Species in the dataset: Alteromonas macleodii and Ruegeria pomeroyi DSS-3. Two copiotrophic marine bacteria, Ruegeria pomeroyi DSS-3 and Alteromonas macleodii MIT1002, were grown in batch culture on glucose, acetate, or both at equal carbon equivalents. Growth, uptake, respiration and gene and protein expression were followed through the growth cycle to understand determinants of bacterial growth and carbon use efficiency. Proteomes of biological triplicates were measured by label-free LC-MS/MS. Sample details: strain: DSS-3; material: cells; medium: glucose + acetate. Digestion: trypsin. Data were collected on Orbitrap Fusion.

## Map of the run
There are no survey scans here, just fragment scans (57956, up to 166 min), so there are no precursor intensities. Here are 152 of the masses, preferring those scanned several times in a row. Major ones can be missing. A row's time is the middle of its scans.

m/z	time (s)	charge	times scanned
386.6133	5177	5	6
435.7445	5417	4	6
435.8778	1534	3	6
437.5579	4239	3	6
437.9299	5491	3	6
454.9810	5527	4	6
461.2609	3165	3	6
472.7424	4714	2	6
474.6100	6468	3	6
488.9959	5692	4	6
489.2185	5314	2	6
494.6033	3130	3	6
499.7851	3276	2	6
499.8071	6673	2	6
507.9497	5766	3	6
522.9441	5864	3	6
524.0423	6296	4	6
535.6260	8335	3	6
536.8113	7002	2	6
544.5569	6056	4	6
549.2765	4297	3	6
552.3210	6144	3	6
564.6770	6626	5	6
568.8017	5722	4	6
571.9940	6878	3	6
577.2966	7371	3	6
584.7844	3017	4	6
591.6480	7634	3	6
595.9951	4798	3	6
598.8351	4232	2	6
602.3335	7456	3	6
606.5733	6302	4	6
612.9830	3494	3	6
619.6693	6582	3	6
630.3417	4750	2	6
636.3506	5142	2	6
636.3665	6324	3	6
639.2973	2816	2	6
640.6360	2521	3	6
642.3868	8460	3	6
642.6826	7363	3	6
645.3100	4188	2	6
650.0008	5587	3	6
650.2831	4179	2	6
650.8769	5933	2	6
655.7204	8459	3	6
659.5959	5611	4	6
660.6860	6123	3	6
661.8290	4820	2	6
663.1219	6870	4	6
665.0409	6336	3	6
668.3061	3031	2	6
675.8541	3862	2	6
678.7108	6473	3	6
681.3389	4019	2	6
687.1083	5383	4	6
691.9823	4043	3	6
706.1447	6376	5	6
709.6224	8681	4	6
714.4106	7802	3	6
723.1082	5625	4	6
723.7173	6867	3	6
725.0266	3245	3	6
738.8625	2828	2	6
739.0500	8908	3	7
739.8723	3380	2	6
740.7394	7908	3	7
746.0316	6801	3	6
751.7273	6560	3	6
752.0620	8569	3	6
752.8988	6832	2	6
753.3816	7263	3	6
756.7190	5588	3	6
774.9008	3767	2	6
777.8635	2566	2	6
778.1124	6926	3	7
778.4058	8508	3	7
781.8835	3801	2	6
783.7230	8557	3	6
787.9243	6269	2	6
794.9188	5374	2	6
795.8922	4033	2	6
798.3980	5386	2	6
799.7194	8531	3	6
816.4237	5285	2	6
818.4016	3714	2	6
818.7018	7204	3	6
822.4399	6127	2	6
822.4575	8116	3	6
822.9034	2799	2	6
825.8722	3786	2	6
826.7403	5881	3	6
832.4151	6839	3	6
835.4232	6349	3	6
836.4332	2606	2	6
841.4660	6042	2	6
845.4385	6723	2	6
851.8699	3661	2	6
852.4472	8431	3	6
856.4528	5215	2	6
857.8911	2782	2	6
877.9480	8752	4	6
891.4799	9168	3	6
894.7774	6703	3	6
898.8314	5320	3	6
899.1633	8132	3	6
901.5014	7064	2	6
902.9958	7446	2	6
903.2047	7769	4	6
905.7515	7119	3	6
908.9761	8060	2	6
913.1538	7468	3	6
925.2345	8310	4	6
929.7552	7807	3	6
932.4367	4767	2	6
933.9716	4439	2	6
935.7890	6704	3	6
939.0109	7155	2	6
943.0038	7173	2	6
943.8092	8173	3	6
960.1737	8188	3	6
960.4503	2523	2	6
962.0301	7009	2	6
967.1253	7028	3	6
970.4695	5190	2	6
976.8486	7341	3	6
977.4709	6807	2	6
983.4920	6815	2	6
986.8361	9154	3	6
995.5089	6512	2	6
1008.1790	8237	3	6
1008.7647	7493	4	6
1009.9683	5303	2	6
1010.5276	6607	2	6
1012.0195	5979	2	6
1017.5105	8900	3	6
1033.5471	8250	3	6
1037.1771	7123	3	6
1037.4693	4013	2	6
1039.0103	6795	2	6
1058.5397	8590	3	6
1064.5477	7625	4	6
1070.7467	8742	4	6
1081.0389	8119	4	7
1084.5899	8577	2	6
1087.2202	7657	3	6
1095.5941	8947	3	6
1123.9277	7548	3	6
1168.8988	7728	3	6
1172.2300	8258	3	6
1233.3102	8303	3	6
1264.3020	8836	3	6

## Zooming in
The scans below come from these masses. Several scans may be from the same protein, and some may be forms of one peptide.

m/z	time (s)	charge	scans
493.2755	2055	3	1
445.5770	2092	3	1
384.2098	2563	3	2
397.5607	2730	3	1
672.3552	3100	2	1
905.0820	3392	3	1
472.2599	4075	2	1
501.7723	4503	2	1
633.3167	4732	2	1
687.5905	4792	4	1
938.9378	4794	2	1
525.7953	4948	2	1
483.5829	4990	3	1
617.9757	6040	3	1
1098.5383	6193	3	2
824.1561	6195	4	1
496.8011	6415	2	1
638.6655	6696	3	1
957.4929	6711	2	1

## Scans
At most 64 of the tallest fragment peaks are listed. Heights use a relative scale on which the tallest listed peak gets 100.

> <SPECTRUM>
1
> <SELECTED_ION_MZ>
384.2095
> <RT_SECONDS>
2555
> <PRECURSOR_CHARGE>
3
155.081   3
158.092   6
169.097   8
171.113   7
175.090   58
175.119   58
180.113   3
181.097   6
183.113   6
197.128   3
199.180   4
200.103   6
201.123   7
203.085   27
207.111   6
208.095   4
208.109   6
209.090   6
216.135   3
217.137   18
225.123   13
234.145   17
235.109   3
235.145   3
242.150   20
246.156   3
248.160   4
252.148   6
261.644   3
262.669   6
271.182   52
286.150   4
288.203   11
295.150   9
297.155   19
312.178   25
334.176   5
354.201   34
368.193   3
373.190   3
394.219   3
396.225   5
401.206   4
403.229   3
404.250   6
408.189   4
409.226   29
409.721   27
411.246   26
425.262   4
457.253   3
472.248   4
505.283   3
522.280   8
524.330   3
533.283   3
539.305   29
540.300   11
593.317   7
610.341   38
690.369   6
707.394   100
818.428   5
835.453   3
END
Proposed peptide: AMIQPAQVHR [high, 99%]
Fragment assignments:
ion	m/z
y1	175.119
y2	312.178
y3	411.246
y4	539.305
y5	610.341
y6	707.394
y6++	354.201
y7	835.453
b2	203.085
y1-NH3	158.092
y2-NH3	295.150
y3-NH3	394.219
y4-NH3	522.280
y4-NH3++	261.644
y5-NH3	593.317
y6-NH3	690.369
y7-NH3	818.428
y7-NH3++	409.721
a2	175.090
internal PA	169.097
internal AQ	200.103
internal IQ	242.150
internal QPA	297.155
internal MIQ	373.190
internal PAQV	396.225
internal PAQVH	533.283

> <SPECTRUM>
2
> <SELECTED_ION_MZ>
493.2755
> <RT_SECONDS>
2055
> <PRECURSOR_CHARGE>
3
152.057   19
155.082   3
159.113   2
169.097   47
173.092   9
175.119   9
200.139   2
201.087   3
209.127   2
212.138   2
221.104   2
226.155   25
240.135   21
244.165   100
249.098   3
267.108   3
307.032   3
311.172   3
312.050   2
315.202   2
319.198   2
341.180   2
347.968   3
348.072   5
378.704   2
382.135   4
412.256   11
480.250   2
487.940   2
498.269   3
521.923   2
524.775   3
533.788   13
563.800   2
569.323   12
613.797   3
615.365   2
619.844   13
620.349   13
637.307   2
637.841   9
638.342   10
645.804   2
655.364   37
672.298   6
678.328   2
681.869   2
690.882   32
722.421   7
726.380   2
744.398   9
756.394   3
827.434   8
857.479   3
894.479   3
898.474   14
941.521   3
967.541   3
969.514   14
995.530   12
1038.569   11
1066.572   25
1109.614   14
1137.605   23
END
Proposed peptide: PAATSTARPAAAPAPK [fairly high, 90%]
Fragment assignments:
ion	m/z
y2	244.165
y3	315.202
y4	412.256
y8	722.421
y12++	569.323
y13++	619.844
y14++	655.364
y15++	690.882
b2	169.097
b3	240.135
b4	341.180
b8	756.394
b8++	378.704
b11	995.530
b11++	498.269
b12	1066.572
b12++	533.788
y2-H2O	226.155
b12-H2O++	524.775
a3	212.138
a12	1038.569
internal AT-H2O	155.082
internal AT	173.092
internal PAAA	311.172
y13++ iso1	620.349

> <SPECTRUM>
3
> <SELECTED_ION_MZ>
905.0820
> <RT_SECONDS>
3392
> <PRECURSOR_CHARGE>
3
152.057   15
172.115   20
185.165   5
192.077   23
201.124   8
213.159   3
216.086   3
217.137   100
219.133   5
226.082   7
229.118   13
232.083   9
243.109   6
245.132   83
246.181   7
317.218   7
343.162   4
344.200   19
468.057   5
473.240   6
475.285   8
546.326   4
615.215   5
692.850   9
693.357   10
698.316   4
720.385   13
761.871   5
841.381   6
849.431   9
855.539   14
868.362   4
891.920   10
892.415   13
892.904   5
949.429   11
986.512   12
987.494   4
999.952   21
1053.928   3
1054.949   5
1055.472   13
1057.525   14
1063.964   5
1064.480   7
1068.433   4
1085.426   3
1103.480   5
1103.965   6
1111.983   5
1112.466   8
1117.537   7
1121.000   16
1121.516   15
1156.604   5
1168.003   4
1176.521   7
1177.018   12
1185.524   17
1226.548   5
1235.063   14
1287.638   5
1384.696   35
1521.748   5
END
Proposed peptide: MLVENQTDTC(+57.02)HPMVAHESSAGTAVK [high, 99%]
Fragment assignments:
ion	m/z
y2	246.181
y3	317.218
y5	475.285
y6	546.326
y8	720.385
y9	849.431
y11	1057.525
y12	1156.604
y13	1287.638
y14	1384.696
y14++	692.850
y15	1521.748
y16++	841.381
y17++	891.920
y18++	949.429
y19++	999.952
y20++	1063.964
y21++	1121.000
y22++	1185.524
y23++	1235.063
b2	245.132
b3	344.200
b4	473.240
y4-NH3++	201.124
y20-NH3++	1055.472
y21-H2O++	1111.983
y22-H2O++	1176.521
y22-NH3++	1177.018
y23-NH3++	1226.548
b6-NH3	698.316
a2	217.137
internal LV-CO	185.165
internal LV	213.159
internal VE	229.118
internal NQ	243.109
internal VEN	343.162
y14++ iso1	693.357
y17++ iso1	892.415

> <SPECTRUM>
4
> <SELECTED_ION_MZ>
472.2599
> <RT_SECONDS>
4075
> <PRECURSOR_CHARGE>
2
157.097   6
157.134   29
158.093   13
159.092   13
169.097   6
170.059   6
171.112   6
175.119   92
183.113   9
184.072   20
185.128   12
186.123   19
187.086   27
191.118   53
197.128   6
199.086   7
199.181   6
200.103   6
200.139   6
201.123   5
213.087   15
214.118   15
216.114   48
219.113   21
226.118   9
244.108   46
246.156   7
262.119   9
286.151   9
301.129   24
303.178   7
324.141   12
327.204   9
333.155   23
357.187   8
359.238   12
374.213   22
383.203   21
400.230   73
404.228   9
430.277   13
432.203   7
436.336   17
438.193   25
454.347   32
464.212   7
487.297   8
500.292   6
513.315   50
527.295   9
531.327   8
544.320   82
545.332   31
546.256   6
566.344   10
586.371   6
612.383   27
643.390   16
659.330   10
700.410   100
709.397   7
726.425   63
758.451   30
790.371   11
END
Proposed peptide: GWGVGIAQR [high, 99%]
Fragment assignments:
ion	m/z
y1	175.119
y2	303.178
y3	374.213
y4	487.297
y5	544.320
y6	643.390
y7	700.410
b2	244.108
b3	301.129
y1-NH3	158.093
y2-NH3	286.151
y3-NH3	357.187
y5-NH3	527.295
a2	216.114
internal GVG	214.118
internal GVGI	327.204
imm W	159.092
Likely also present: AFNVIPQR (2+, m/z 472.77): b2 219.113, b3 333.155, y3 400.230, y4 513.315, y5 612.383, y6 726.425

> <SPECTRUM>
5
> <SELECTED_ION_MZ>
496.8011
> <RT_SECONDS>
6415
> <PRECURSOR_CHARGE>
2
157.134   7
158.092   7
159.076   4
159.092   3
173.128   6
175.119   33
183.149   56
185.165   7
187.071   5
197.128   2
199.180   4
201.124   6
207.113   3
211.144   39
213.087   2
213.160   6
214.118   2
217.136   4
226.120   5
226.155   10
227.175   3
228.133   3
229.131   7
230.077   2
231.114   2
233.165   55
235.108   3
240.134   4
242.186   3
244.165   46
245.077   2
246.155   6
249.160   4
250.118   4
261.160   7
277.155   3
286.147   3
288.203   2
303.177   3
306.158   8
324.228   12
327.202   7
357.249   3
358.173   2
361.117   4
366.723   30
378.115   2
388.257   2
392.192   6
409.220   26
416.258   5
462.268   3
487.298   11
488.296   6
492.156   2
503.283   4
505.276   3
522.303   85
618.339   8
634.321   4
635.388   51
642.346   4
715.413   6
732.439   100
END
Proposed peptide: LFPLLYAR [high, 99%]
Fragment assignments:
ion	m/z
y1	175.119
y2	246.155
y3	409.220
y4	522.303
y5	635.388
y6	732.439
y6++	366.723
b2	261.160
y1-NH3	158.092
y2-NH3	229.131
y3-NH3	392.192
y4-NH3	505.276
y6-NH3	715.413
a2	233.165
internal PL-CO	183.149
internal LL-CO	199.180
internal YA-CO	207.113
internal PL	211.144
internal LL	227.175
internal YA	235.108
internal LY-CO	249.160
internal LY	277.155
internal PLL	324.228

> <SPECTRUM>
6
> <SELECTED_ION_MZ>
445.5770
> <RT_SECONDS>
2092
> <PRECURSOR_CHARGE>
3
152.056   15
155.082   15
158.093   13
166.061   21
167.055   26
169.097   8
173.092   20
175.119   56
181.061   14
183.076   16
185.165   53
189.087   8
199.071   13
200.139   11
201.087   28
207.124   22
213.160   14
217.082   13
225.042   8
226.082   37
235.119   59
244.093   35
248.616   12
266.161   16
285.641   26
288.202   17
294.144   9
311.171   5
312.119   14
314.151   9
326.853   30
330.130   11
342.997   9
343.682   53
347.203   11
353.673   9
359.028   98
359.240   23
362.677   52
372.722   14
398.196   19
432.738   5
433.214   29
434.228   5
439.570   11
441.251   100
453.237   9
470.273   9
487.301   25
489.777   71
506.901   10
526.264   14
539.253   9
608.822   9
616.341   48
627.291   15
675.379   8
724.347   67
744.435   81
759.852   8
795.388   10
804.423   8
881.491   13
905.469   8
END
Proposed peptide: ENLPHKEQAIR [high, 99%]
Fragment assignments:
ion	m/z
y1	175.119
y2	288.202
y3	359.240
y4	487.301
y5	616.341
y6	744.435
y6++	372.722
y7	881.491
y7++	441.251
y8++	489.777
y8+++	326.853
b2	244.093
y1-NH3	158.093
y4-NH3	470.273
y7-NH3++	432.738
b2-H2O	226.082
precursor-H2O+++	439.570
Likely also present: LVEAEAPGHGGSGR (3+, m/z 446.22): b2 213.160, y5 433.214, y7 627.291, y8 724.347, y9 795.388

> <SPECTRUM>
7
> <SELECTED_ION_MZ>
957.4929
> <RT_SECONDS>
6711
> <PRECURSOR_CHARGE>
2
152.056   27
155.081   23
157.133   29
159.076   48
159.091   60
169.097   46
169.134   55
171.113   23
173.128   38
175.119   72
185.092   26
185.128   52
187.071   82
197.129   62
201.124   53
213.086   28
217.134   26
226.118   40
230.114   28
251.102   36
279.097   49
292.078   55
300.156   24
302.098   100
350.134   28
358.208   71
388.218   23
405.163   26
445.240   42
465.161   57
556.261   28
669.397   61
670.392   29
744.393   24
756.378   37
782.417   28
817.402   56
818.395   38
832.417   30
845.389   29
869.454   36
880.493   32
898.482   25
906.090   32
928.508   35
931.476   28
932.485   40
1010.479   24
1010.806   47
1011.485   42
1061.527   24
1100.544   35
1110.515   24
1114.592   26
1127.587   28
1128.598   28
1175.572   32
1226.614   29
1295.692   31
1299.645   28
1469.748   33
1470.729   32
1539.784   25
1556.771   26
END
Proposed peptide: ESDRVIEVLEEVASPNK [fairly high, 90%]
Fragment assignments:
ion	m/z
y3	358.208
y4	445.240
y7	744.393
b11	1299.645
b13	1469.748
b14	1556.771

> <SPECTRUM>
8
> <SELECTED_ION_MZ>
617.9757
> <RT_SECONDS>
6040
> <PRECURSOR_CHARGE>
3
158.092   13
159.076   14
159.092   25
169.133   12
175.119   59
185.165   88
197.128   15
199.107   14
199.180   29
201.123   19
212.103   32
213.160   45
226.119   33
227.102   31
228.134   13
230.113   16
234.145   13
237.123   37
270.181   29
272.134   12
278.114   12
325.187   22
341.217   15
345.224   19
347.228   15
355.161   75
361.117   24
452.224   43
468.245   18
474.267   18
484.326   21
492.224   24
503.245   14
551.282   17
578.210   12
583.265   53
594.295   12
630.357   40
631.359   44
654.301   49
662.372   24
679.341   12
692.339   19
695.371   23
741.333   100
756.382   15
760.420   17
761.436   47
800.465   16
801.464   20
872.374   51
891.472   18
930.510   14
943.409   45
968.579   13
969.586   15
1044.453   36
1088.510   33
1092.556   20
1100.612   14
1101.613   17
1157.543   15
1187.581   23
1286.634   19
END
Proposed peptide: LVGAPEQLTAMSAMYNR [high, 99%]
Fragment assignments:
ion	m/z
y1	175.119
y3	452.224
y4	583.265
y5	654.301
y6	741.333
y7	872.374
y8	943.409
y9	1044.453
y10	1157.543
b2	213.160
b3	270.181
b4	341.217
b7	695.371
y1-NH3	158.092
y2-NH3	272.134
a2	185.165
internal GAP	226.119
internal VGA	228.134
internal VGAP	325.187
internal PEQ	355.161
internal PEQL	468.245

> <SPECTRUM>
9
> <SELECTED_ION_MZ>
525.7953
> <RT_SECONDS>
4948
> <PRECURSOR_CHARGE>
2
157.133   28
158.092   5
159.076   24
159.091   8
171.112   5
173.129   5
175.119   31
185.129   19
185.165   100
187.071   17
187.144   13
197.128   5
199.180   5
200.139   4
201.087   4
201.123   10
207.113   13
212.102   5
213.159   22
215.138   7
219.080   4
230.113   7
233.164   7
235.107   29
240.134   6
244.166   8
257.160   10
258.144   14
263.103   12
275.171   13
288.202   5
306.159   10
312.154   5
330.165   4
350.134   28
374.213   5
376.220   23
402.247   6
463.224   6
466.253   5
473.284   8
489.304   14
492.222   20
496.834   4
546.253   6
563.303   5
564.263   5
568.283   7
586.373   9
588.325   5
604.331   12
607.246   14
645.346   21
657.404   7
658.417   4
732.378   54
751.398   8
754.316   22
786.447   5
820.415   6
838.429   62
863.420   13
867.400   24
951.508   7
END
Proposed peptide: VISFDLTQK [high, 99%]
Fragment assignments:
ion	m/z
y2	275.171
y3	376.220
y4	489.304
y5	604.331
y6	751.398
y7	838.429
y8	951.508
b2	213.159
y2-H2O	257.160
y2-NH3	258.144
y7-H2O	820.415
a2	185.165
internal DLT-H2O	312.154
internal DLT	330.165
internal SFD	350.134
Likely also present: DAMSGWNLR (2+, m/z 525.25): y1 175.119, b2 187.071, y2 288.202, y3 402.247, y4 588.325, y5 645.346, y6 732.378, y7 863.420

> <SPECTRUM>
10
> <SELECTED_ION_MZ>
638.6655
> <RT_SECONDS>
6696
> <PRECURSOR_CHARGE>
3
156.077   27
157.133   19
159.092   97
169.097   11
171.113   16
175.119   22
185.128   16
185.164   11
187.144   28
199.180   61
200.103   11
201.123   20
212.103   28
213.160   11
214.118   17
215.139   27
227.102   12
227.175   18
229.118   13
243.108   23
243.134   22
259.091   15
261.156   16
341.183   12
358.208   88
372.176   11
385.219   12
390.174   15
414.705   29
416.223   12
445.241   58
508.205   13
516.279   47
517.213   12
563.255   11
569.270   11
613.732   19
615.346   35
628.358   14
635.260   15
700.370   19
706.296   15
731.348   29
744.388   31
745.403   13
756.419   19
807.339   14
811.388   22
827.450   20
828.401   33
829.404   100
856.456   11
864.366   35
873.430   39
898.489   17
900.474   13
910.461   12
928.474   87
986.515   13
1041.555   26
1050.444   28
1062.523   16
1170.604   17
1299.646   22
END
The same neutral mass as scan 7, at another charge and at about the same time. Recurring here: that scan's b11, y3, y4 and y7.
Proposed peptide: ESDRVIEVLEEVASPNK [high, 99%]
Fragment assignments:
ion	m/z
y2	261.156
y3	358.208
y4	445.241
y5	516.279
y6	615.346
y7	744.388
y8	873.430
y9	986.515
b7	829.404
b8	928.474
b9	1041.555
b10	1170.604
b11	1299.646
y3-NH3	341.183
y4-H2O++	214.118
b5-H2O	569.270
b7-H2O	811.388
b8-H2O	910.461
a8	900.474
internal VA	171.113
internal VI-CO	185.164
internal EV-CO	201.123
internal PN	212.103
internal VI	213.160
internal IE-CO	215.139
internal EV	229.118
internal IE	243.134
internal EE	259.091
internal LEE	372.176

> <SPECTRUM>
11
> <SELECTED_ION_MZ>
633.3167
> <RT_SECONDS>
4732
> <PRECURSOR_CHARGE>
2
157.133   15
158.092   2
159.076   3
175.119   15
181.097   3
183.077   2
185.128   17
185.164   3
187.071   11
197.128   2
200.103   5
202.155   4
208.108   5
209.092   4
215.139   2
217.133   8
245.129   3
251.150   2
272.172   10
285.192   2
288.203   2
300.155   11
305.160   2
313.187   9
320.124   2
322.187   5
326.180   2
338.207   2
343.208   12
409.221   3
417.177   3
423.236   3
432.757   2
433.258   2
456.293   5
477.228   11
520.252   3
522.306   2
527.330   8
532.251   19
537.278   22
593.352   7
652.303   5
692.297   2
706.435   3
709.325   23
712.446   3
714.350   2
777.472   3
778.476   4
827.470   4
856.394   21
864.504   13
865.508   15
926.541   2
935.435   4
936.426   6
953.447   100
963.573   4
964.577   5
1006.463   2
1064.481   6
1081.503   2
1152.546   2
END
Proposed peptide: LAQPFGDNTFR [high, 99%]
Fragment assignments:
ion	m/z
y1	175.119
y2	322.187
y3	423.236
y4	537.278
y5	652.303
y6	709.325
y7	856.394
y8	953.447
y8++	477.228
y9	1081.503
y10	1152.546
b2	185.128
b3	313.187
y1-NH3	158.092
y2-NH3	305.160
y4-NH3	520.252
y6-NH3	692.297
y8-H2O	935.435
y8-NH3	936.426
y9-NH3	1064.481
y9-H2O++	532.251
a2	157.133
a3	285.192
internal AQ	200.103
internal PF-CO	217.133
internal PF	245.129
internal FGD	320.124
internal PFGD	417.177

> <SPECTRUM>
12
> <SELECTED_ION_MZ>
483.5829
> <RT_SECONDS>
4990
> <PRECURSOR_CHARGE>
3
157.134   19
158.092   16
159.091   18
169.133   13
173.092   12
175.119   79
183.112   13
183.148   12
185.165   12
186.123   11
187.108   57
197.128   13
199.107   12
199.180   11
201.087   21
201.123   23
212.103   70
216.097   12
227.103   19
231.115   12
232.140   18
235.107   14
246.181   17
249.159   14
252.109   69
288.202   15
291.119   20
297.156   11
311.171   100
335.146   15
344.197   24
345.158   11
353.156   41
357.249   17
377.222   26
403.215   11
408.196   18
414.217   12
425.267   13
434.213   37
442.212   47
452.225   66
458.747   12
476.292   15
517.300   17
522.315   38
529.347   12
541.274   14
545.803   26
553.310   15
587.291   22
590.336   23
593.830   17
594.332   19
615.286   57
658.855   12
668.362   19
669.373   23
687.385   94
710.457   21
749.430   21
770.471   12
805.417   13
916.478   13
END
Proposed peptide: HNTVYFPNVMVK [high, 99%]
Fragment assignments:
ion	m/z
y2	246.181
y3	377.222
y4	476.292
y5	590.336
y6	687.385
y6++	344.197
b2	252.109
b3	353.156
b4	452.225
b5	615.286
b3-H2O	335.146
b4-H2O	434.213
a5	587.291
internal PNV	311.171
internal NVM	345.158
internal PNVM	442.212

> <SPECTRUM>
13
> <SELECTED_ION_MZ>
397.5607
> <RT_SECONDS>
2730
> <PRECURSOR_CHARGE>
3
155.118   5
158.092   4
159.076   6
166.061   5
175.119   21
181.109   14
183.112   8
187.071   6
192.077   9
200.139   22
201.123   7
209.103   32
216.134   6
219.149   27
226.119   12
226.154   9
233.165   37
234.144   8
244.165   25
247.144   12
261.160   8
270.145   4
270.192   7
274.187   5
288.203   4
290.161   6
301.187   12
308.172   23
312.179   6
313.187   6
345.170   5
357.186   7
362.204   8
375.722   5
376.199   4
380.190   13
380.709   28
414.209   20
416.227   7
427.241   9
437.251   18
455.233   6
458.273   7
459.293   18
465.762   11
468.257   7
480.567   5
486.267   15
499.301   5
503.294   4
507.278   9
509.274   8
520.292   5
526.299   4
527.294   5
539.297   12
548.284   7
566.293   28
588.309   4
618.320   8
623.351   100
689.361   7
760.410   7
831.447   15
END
Proposed peptide: LFVAHPQPGPK [high, 99%]
Fragment assignments:
ion	m/z
y2	244.165
y3	301.187
y5	526.299
y6	623.351
y6++	312.179
y7	760.410
y7++	380.709
y8	831.447
y8++	416.227
y9++	465.762
y10++	539.297
b2	261.160
y2-H2O	226.154
y5-NH3	509.274
a2	233.165
internal VAH	308.172
internal PQPG	380.190

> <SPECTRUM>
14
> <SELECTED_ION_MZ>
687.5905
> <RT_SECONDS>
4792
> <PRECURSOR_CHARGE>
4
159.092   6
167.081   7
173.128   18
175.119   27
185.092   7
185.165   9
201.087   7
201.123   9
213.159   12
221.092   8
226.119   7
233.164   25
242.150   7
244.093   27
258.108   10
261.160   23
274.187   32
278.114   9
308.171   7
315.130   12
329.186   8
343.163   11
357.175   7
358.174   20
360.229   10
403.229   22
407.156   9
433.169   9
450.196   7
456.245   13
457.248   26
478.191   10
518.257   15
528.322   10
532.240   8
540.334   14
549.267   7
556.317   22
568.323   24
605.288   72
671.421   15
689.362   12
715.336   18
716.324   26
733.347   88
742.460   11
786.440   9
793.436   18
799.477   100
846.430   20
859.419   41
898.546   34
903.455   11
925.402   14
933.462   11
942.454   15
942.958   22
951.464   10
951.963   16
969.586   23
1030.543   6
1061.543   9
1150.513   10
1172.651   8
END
Proposed peptide: LFVAHPQPGPKWDEDPSIQSDEVR [high, 99%]
Fragment assignments:
ion	m/z
y1	175.119
y2	274.187
y3	403.229
y4	518.257
y5	605.288
y6	733.347
y7	846.430
y8	933.462
b2	261.160
b3	360.229
b5	568.323
b7	793.436
b11	1172.651
b15++	859.419
b17++	951.464
y6-H2O	715.336
y6-NH3	716.324
y6-H2O++	358.174
b17-H2O++	942.454
a2	233.164
internal PS-H2O	167.081
internal SI-CO	173.128
internal PS	185.092
internal SI	201.123
internal PQ	226.119
internal IQ	242.150
internal VAH	308.171
imm W	159.092
b17-H2O++ iso1	942.958
b17++ iso1	951.963

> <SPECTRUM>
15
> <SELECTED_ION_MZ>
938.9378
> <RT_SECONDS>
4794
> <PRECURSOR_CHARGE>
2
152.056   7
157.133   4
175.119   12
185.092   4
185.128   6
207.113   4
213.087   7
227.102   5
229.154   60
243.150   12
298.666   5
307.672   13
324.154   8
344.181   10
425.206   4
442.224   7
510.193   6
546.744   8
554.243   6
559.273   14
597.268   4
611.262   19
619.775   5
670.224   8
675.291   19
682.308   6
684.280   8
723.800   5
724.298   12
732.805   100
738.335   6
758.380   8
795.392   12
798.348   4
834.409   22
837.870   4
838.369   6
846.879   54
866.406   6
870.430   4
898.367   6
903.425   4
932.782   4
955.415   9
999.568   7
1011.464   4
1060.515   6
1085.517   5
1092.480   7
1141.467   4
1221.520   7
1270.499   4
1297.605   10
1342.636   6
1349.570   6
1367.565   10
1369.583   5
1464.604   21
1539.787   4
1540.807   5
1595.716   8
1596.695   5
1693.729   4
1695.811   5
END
Proposed peptide: LAPPETEQIC(+57.02)HEQDPL [high, 99%]
Fragment assignments:
ion	m/z
y2	229.154
y3	344.181
y6	738.335
y7	898.367
y8	1011.464
y11	1369.583
y13	1595.716
y13++	798.348
y14++	846.879
b2	185.128
y14-H2O++	837.870
y14-NH3++	838.369
a2	157.133
internal PPE	324.154
internal HEQD	510.193
internal PPETE	554.243
Likely also present: AREAEALESQPDLGLDAYPGDEPGRR (3+, m/z 938.12): y1 175.119, b8 870.430, b10 1085.517, b12 1297.605, b16 1695.811

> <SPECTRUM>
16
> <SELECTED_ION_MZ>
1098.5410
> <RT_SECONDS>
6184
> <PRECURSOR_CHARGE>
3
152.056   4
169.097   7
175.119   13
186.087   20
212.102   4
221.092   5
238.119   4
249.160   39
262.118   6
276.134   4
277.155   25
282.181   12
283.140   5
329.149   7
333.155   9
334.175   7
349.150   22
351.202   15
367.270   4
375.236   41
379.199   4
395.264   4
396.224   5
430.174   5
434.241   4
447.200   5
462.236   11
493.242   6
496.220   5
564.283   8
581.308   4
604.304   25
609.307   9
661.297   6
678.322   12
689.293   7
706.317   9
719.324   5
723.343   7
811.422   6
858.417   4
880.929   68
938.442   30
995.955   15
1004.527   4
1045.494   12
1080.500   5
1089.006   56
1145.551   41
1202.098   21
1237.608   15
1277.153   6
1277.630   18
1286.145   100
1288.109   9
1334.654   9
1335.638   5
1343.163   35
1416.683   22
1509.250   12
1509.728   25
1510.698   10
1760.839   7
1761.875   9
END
Proposed peptide: LYGQFNPALISVDDGQQTETQIRDNDLSR [high, 99%]
Fragment assignments:
ion	m/z
y1	175.119
y3	375.236
y5	604.304
y6	719.324
y15	1760.839
y15++	880.929
y16++	938.442
y17++	995.955
y18++	1045.494
y19++	1089.006
y20++	1145.551
y21++	1202.098
y22++	1237.608
y23++	1286.145
y24++	1343.163
y25++	1416.683
y27++	1509.250
b2	277.155
b3	334.175
b4	462.236
b5	609.307
b6	723.343
b9	1004.527
y7-NH3	858.417
y19-NH3++	1080.500
y23-H2O++	1277.153
y23-NH3++	1277.630
y24-NH3++	1334.654
b6-NH3	706.317
a2	249.160
a4	434.241
a5	581.308
internal PA	169.097
internal GQ	186.087
internal NP	212.102
internal YG	221.092
internal FN	262.118
internal QF	276.134
internal PAL	282.181
internal NPA	283.140
internal GQF	333.155
internal YGQ	349.150
internal PALI	395.264
internal NPAL	396.224
internal GQFN	447.200
internal YGQF	496.220

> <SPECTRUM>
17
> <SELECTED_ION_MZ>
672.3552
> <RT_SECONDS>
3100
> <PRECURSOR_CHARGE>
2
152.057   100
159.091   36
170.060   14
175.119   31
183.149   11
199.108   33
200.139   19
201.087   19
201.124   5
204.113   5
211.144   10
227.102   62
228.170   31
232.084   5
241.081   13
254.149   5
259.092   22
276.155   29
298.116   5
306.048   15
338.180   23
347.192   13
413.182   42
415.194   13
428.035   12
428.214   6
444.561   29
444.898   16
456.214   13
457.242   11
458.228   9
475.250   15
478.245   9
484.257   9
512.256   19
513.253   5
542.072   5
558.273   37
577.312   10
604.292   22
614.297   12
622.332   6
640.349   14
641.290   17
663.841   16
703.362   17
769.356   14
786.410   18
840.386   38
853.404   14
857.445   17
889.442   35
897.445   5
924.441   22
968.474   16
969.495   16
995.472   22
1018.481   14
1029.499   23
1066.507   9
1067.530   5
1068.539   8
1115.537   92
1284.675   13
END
Proposed peptide: unassigned

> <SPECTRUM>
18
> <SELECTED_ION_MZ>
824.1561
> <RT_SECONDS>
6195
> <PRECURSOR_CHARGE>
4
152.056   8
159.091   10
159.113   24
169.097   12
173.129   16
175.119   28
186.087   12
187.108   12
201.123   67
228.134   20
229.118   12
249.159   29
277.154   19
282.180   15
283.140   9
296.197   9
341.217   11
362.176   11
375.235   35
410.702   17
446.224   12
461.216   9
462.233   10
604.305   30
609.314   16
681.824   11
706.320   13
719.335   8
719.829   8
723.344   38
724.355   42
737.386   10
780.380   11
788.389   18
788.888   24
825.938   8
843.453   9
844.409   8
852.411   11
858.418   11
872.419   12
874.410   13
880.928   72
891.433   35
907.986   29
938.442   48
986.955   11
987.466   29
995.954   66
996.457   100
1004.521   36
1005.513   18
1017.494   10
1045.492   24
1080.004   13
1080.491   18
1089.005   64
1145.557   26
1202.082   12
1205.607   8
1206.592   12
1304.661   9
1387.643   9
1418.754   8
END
The same neutral mass as scan 16, at another charge and at about the same time. Shared peaks include that scan's y6, y15++, y16++, y17++, y18++, y19++, y20++ and y21++.
Proposed peptide: LYGQFNPALISVDDGQQTETQIRDNDLSR [high, 99%]
Fragment assignments:
ion	m/z
y1	175.119
y3	375.235
y5	604.305
y6	719.335
y12++	724.355
y13++	788.389
y14++	852.411
y15++	880.928
y16++	938.442
y17++	995.954
y18++	1045.492
y19++	1089.005
y20++	1145.557
y21++	1202.082
b2	277.154
b4	462.233
b6	723.344
b8	891.433
b9	1004.521
y7-NH3	858.418
y15-NH3++	872.419
y17-H2O++	986.955
y19-H2O++	1080.004
y19-NH3++	1080.491
b6-NH3	706.320
b8-NH3	874.410
a2	249.159
internal SV-CO	159.113
internal PA	169.097
internal IS-CO	173.129
internal GQ	186.087
internal SV	187.108
internal IS	201.123
internal DL	229.118
internal PAL	282.180
internal NPA	283.140
y13++ iso1	788.888
y17++ iso1	996.457

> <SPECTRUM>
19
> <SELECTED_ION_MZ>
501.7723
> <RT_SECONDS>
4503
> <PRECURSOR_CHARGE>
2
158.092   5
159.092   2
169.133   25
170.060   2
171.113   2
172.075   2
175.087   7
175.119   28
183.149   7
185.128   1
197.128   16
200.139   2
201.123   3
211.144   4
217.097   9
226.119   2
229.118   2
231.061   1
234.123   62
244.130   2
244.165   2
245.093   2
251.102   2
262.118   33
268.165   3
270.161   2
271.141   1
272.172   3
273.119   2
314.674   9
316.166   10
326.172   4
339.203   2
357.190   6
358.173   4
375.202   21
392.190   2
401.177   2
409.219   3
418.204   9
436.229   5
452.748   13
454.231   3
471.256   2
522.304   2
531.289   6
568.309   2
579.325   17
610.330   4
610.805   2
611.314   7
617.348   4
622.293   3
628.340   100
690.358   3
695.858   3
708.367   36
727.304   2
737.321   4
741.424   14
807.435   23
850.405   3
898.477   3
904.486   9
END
Proposed peptide: NFIPLGADR [high, 99%]
Fragment assignments:
ion	m/z
y1	175.119
y4	418.204
y5	531.289
y6	628.340
y6++	314.674
y7	741.424
b2	262.118
b3	375.202
y1-NH3	158.092
y2-NH3	273.119
y4-NH3	401.177
y6-H2O	610.330
y6-NH3	611.314
b2-NH3	245.093
b3-H2O	357.190
b3-NH3	358.173
b5-NH3	568.309
a2	234.123
internal LG	171.113
internal IP-CO	183.149
internal IP	211.144
internal PLG	268.165
internal PLGA	339.203
internal PLGAD	454.231
Likely also present: VPVEGISFR (2+, m/z 502.28): b2 197.128, y3 409.219, y4 522.304, y5 579.325, y6 708.367, y7 807.435, y8 904.486

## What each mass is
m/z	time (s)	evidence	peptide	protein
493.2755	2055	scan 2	PAATSTARPAAAPAPK	-
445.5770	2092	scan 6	ENLPHKEQAIR	Uncharacterized protein (Q5LSJ9)
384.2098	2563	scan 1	AMIQPAQVHR	Aromatic 1,2-dioxygenase, alpha subunit (Q5LTG3)
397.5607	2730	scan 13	LFVAHPQPGPK	Uncharacterized protein (Q5LSJ9)
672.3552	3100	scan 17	unassigned	-
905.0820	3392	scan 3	MLVENQTDTC(+57.02)HPMVAHESSAGTAVK	Aromatic 1,2-dioxygenase, alpha subunit (Q5LTG3)
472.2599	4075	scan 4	GWGVGIAQR	Porin domain-containing protein (Q5LR42)
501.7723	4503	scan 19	NFIPLGADR	Aromatic 1,2-dioxygenase, alpha subunit (Q5LTG3)
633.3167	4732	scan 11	LAQPFGDNTFR	Porin domain-containing protein (Q5LR42)
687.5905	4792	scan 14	LFVAHPQPGPKWDEDPSIQSDEVR	Uncharacterized protein (Q5LSJ9)
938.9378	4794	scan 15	LAPPETEQIC(+57.02)HEQDPL	Transcriptional regulator, MarR family (Q5LL57)
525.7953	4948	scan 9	VISFDLTQK	Transcriptional regulator, MarR family (Q5LL57)
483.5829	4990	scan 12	HNTVYFPNVMVK	Aromatic 1,2-dioxygenase, alpha subunit (Q5LTG3)
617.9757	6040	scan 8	LVGAPEQLTAMSAMYNR	Aromatic 1,2-dioxygenase, alpha subunit (Q5LTG3)
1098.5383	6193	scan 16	LYGQFNPALISVDDGQQTETQIRDNDLSR	Porin domain-containing protein (Q5LR42)
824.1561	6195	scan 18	LYGQFNPALISVDDGQQTETQIRDNDLSR	Porin domain-containing protein (Q5LR42)
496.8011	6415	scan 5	LFPLLYAR	Uncharacterized protein (Q5LSJ9)
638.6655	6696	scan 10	ESDRVIEVLEEVASPNK	Uncharacterized protein (Q5LSJ9)
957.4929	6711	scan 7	ESDRVIEVLEEVASPNK	Uncharacterized protein (Q5LSJ9)

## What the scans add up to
- Scans 1, 3, 8, 12 and 19: 5 peptides of Aromatic 1,2-dioxygenase, alpha subunit (SPO1451, Q5LTG3). These scans cover residues 8-17, 201-225, 306-317, 325-333 and 343-359 of its 441 residues.
- Scans 4, 11, 16 and 18: 3 peptides of Porin domain-containing protein (SPO2289, Q5LR42). These scans cover residues 85-113, 120-130 and 374-382 of its 420 residues.
- Scans 5, 6, 7, 10, 13 and 14: 5 peptides of Uncharacterized protein (SPO1769, Q5LSJ9). These scans cover residues 73-96, 288-312 and 342-352 of its 363 residues.
- Scans 9 and 15: 2 peptides of Transcriptional regulator, MarR family (SPOA0170, Q5LL57). These scans cover residues 86-94 and 165-180 of its 180 residues.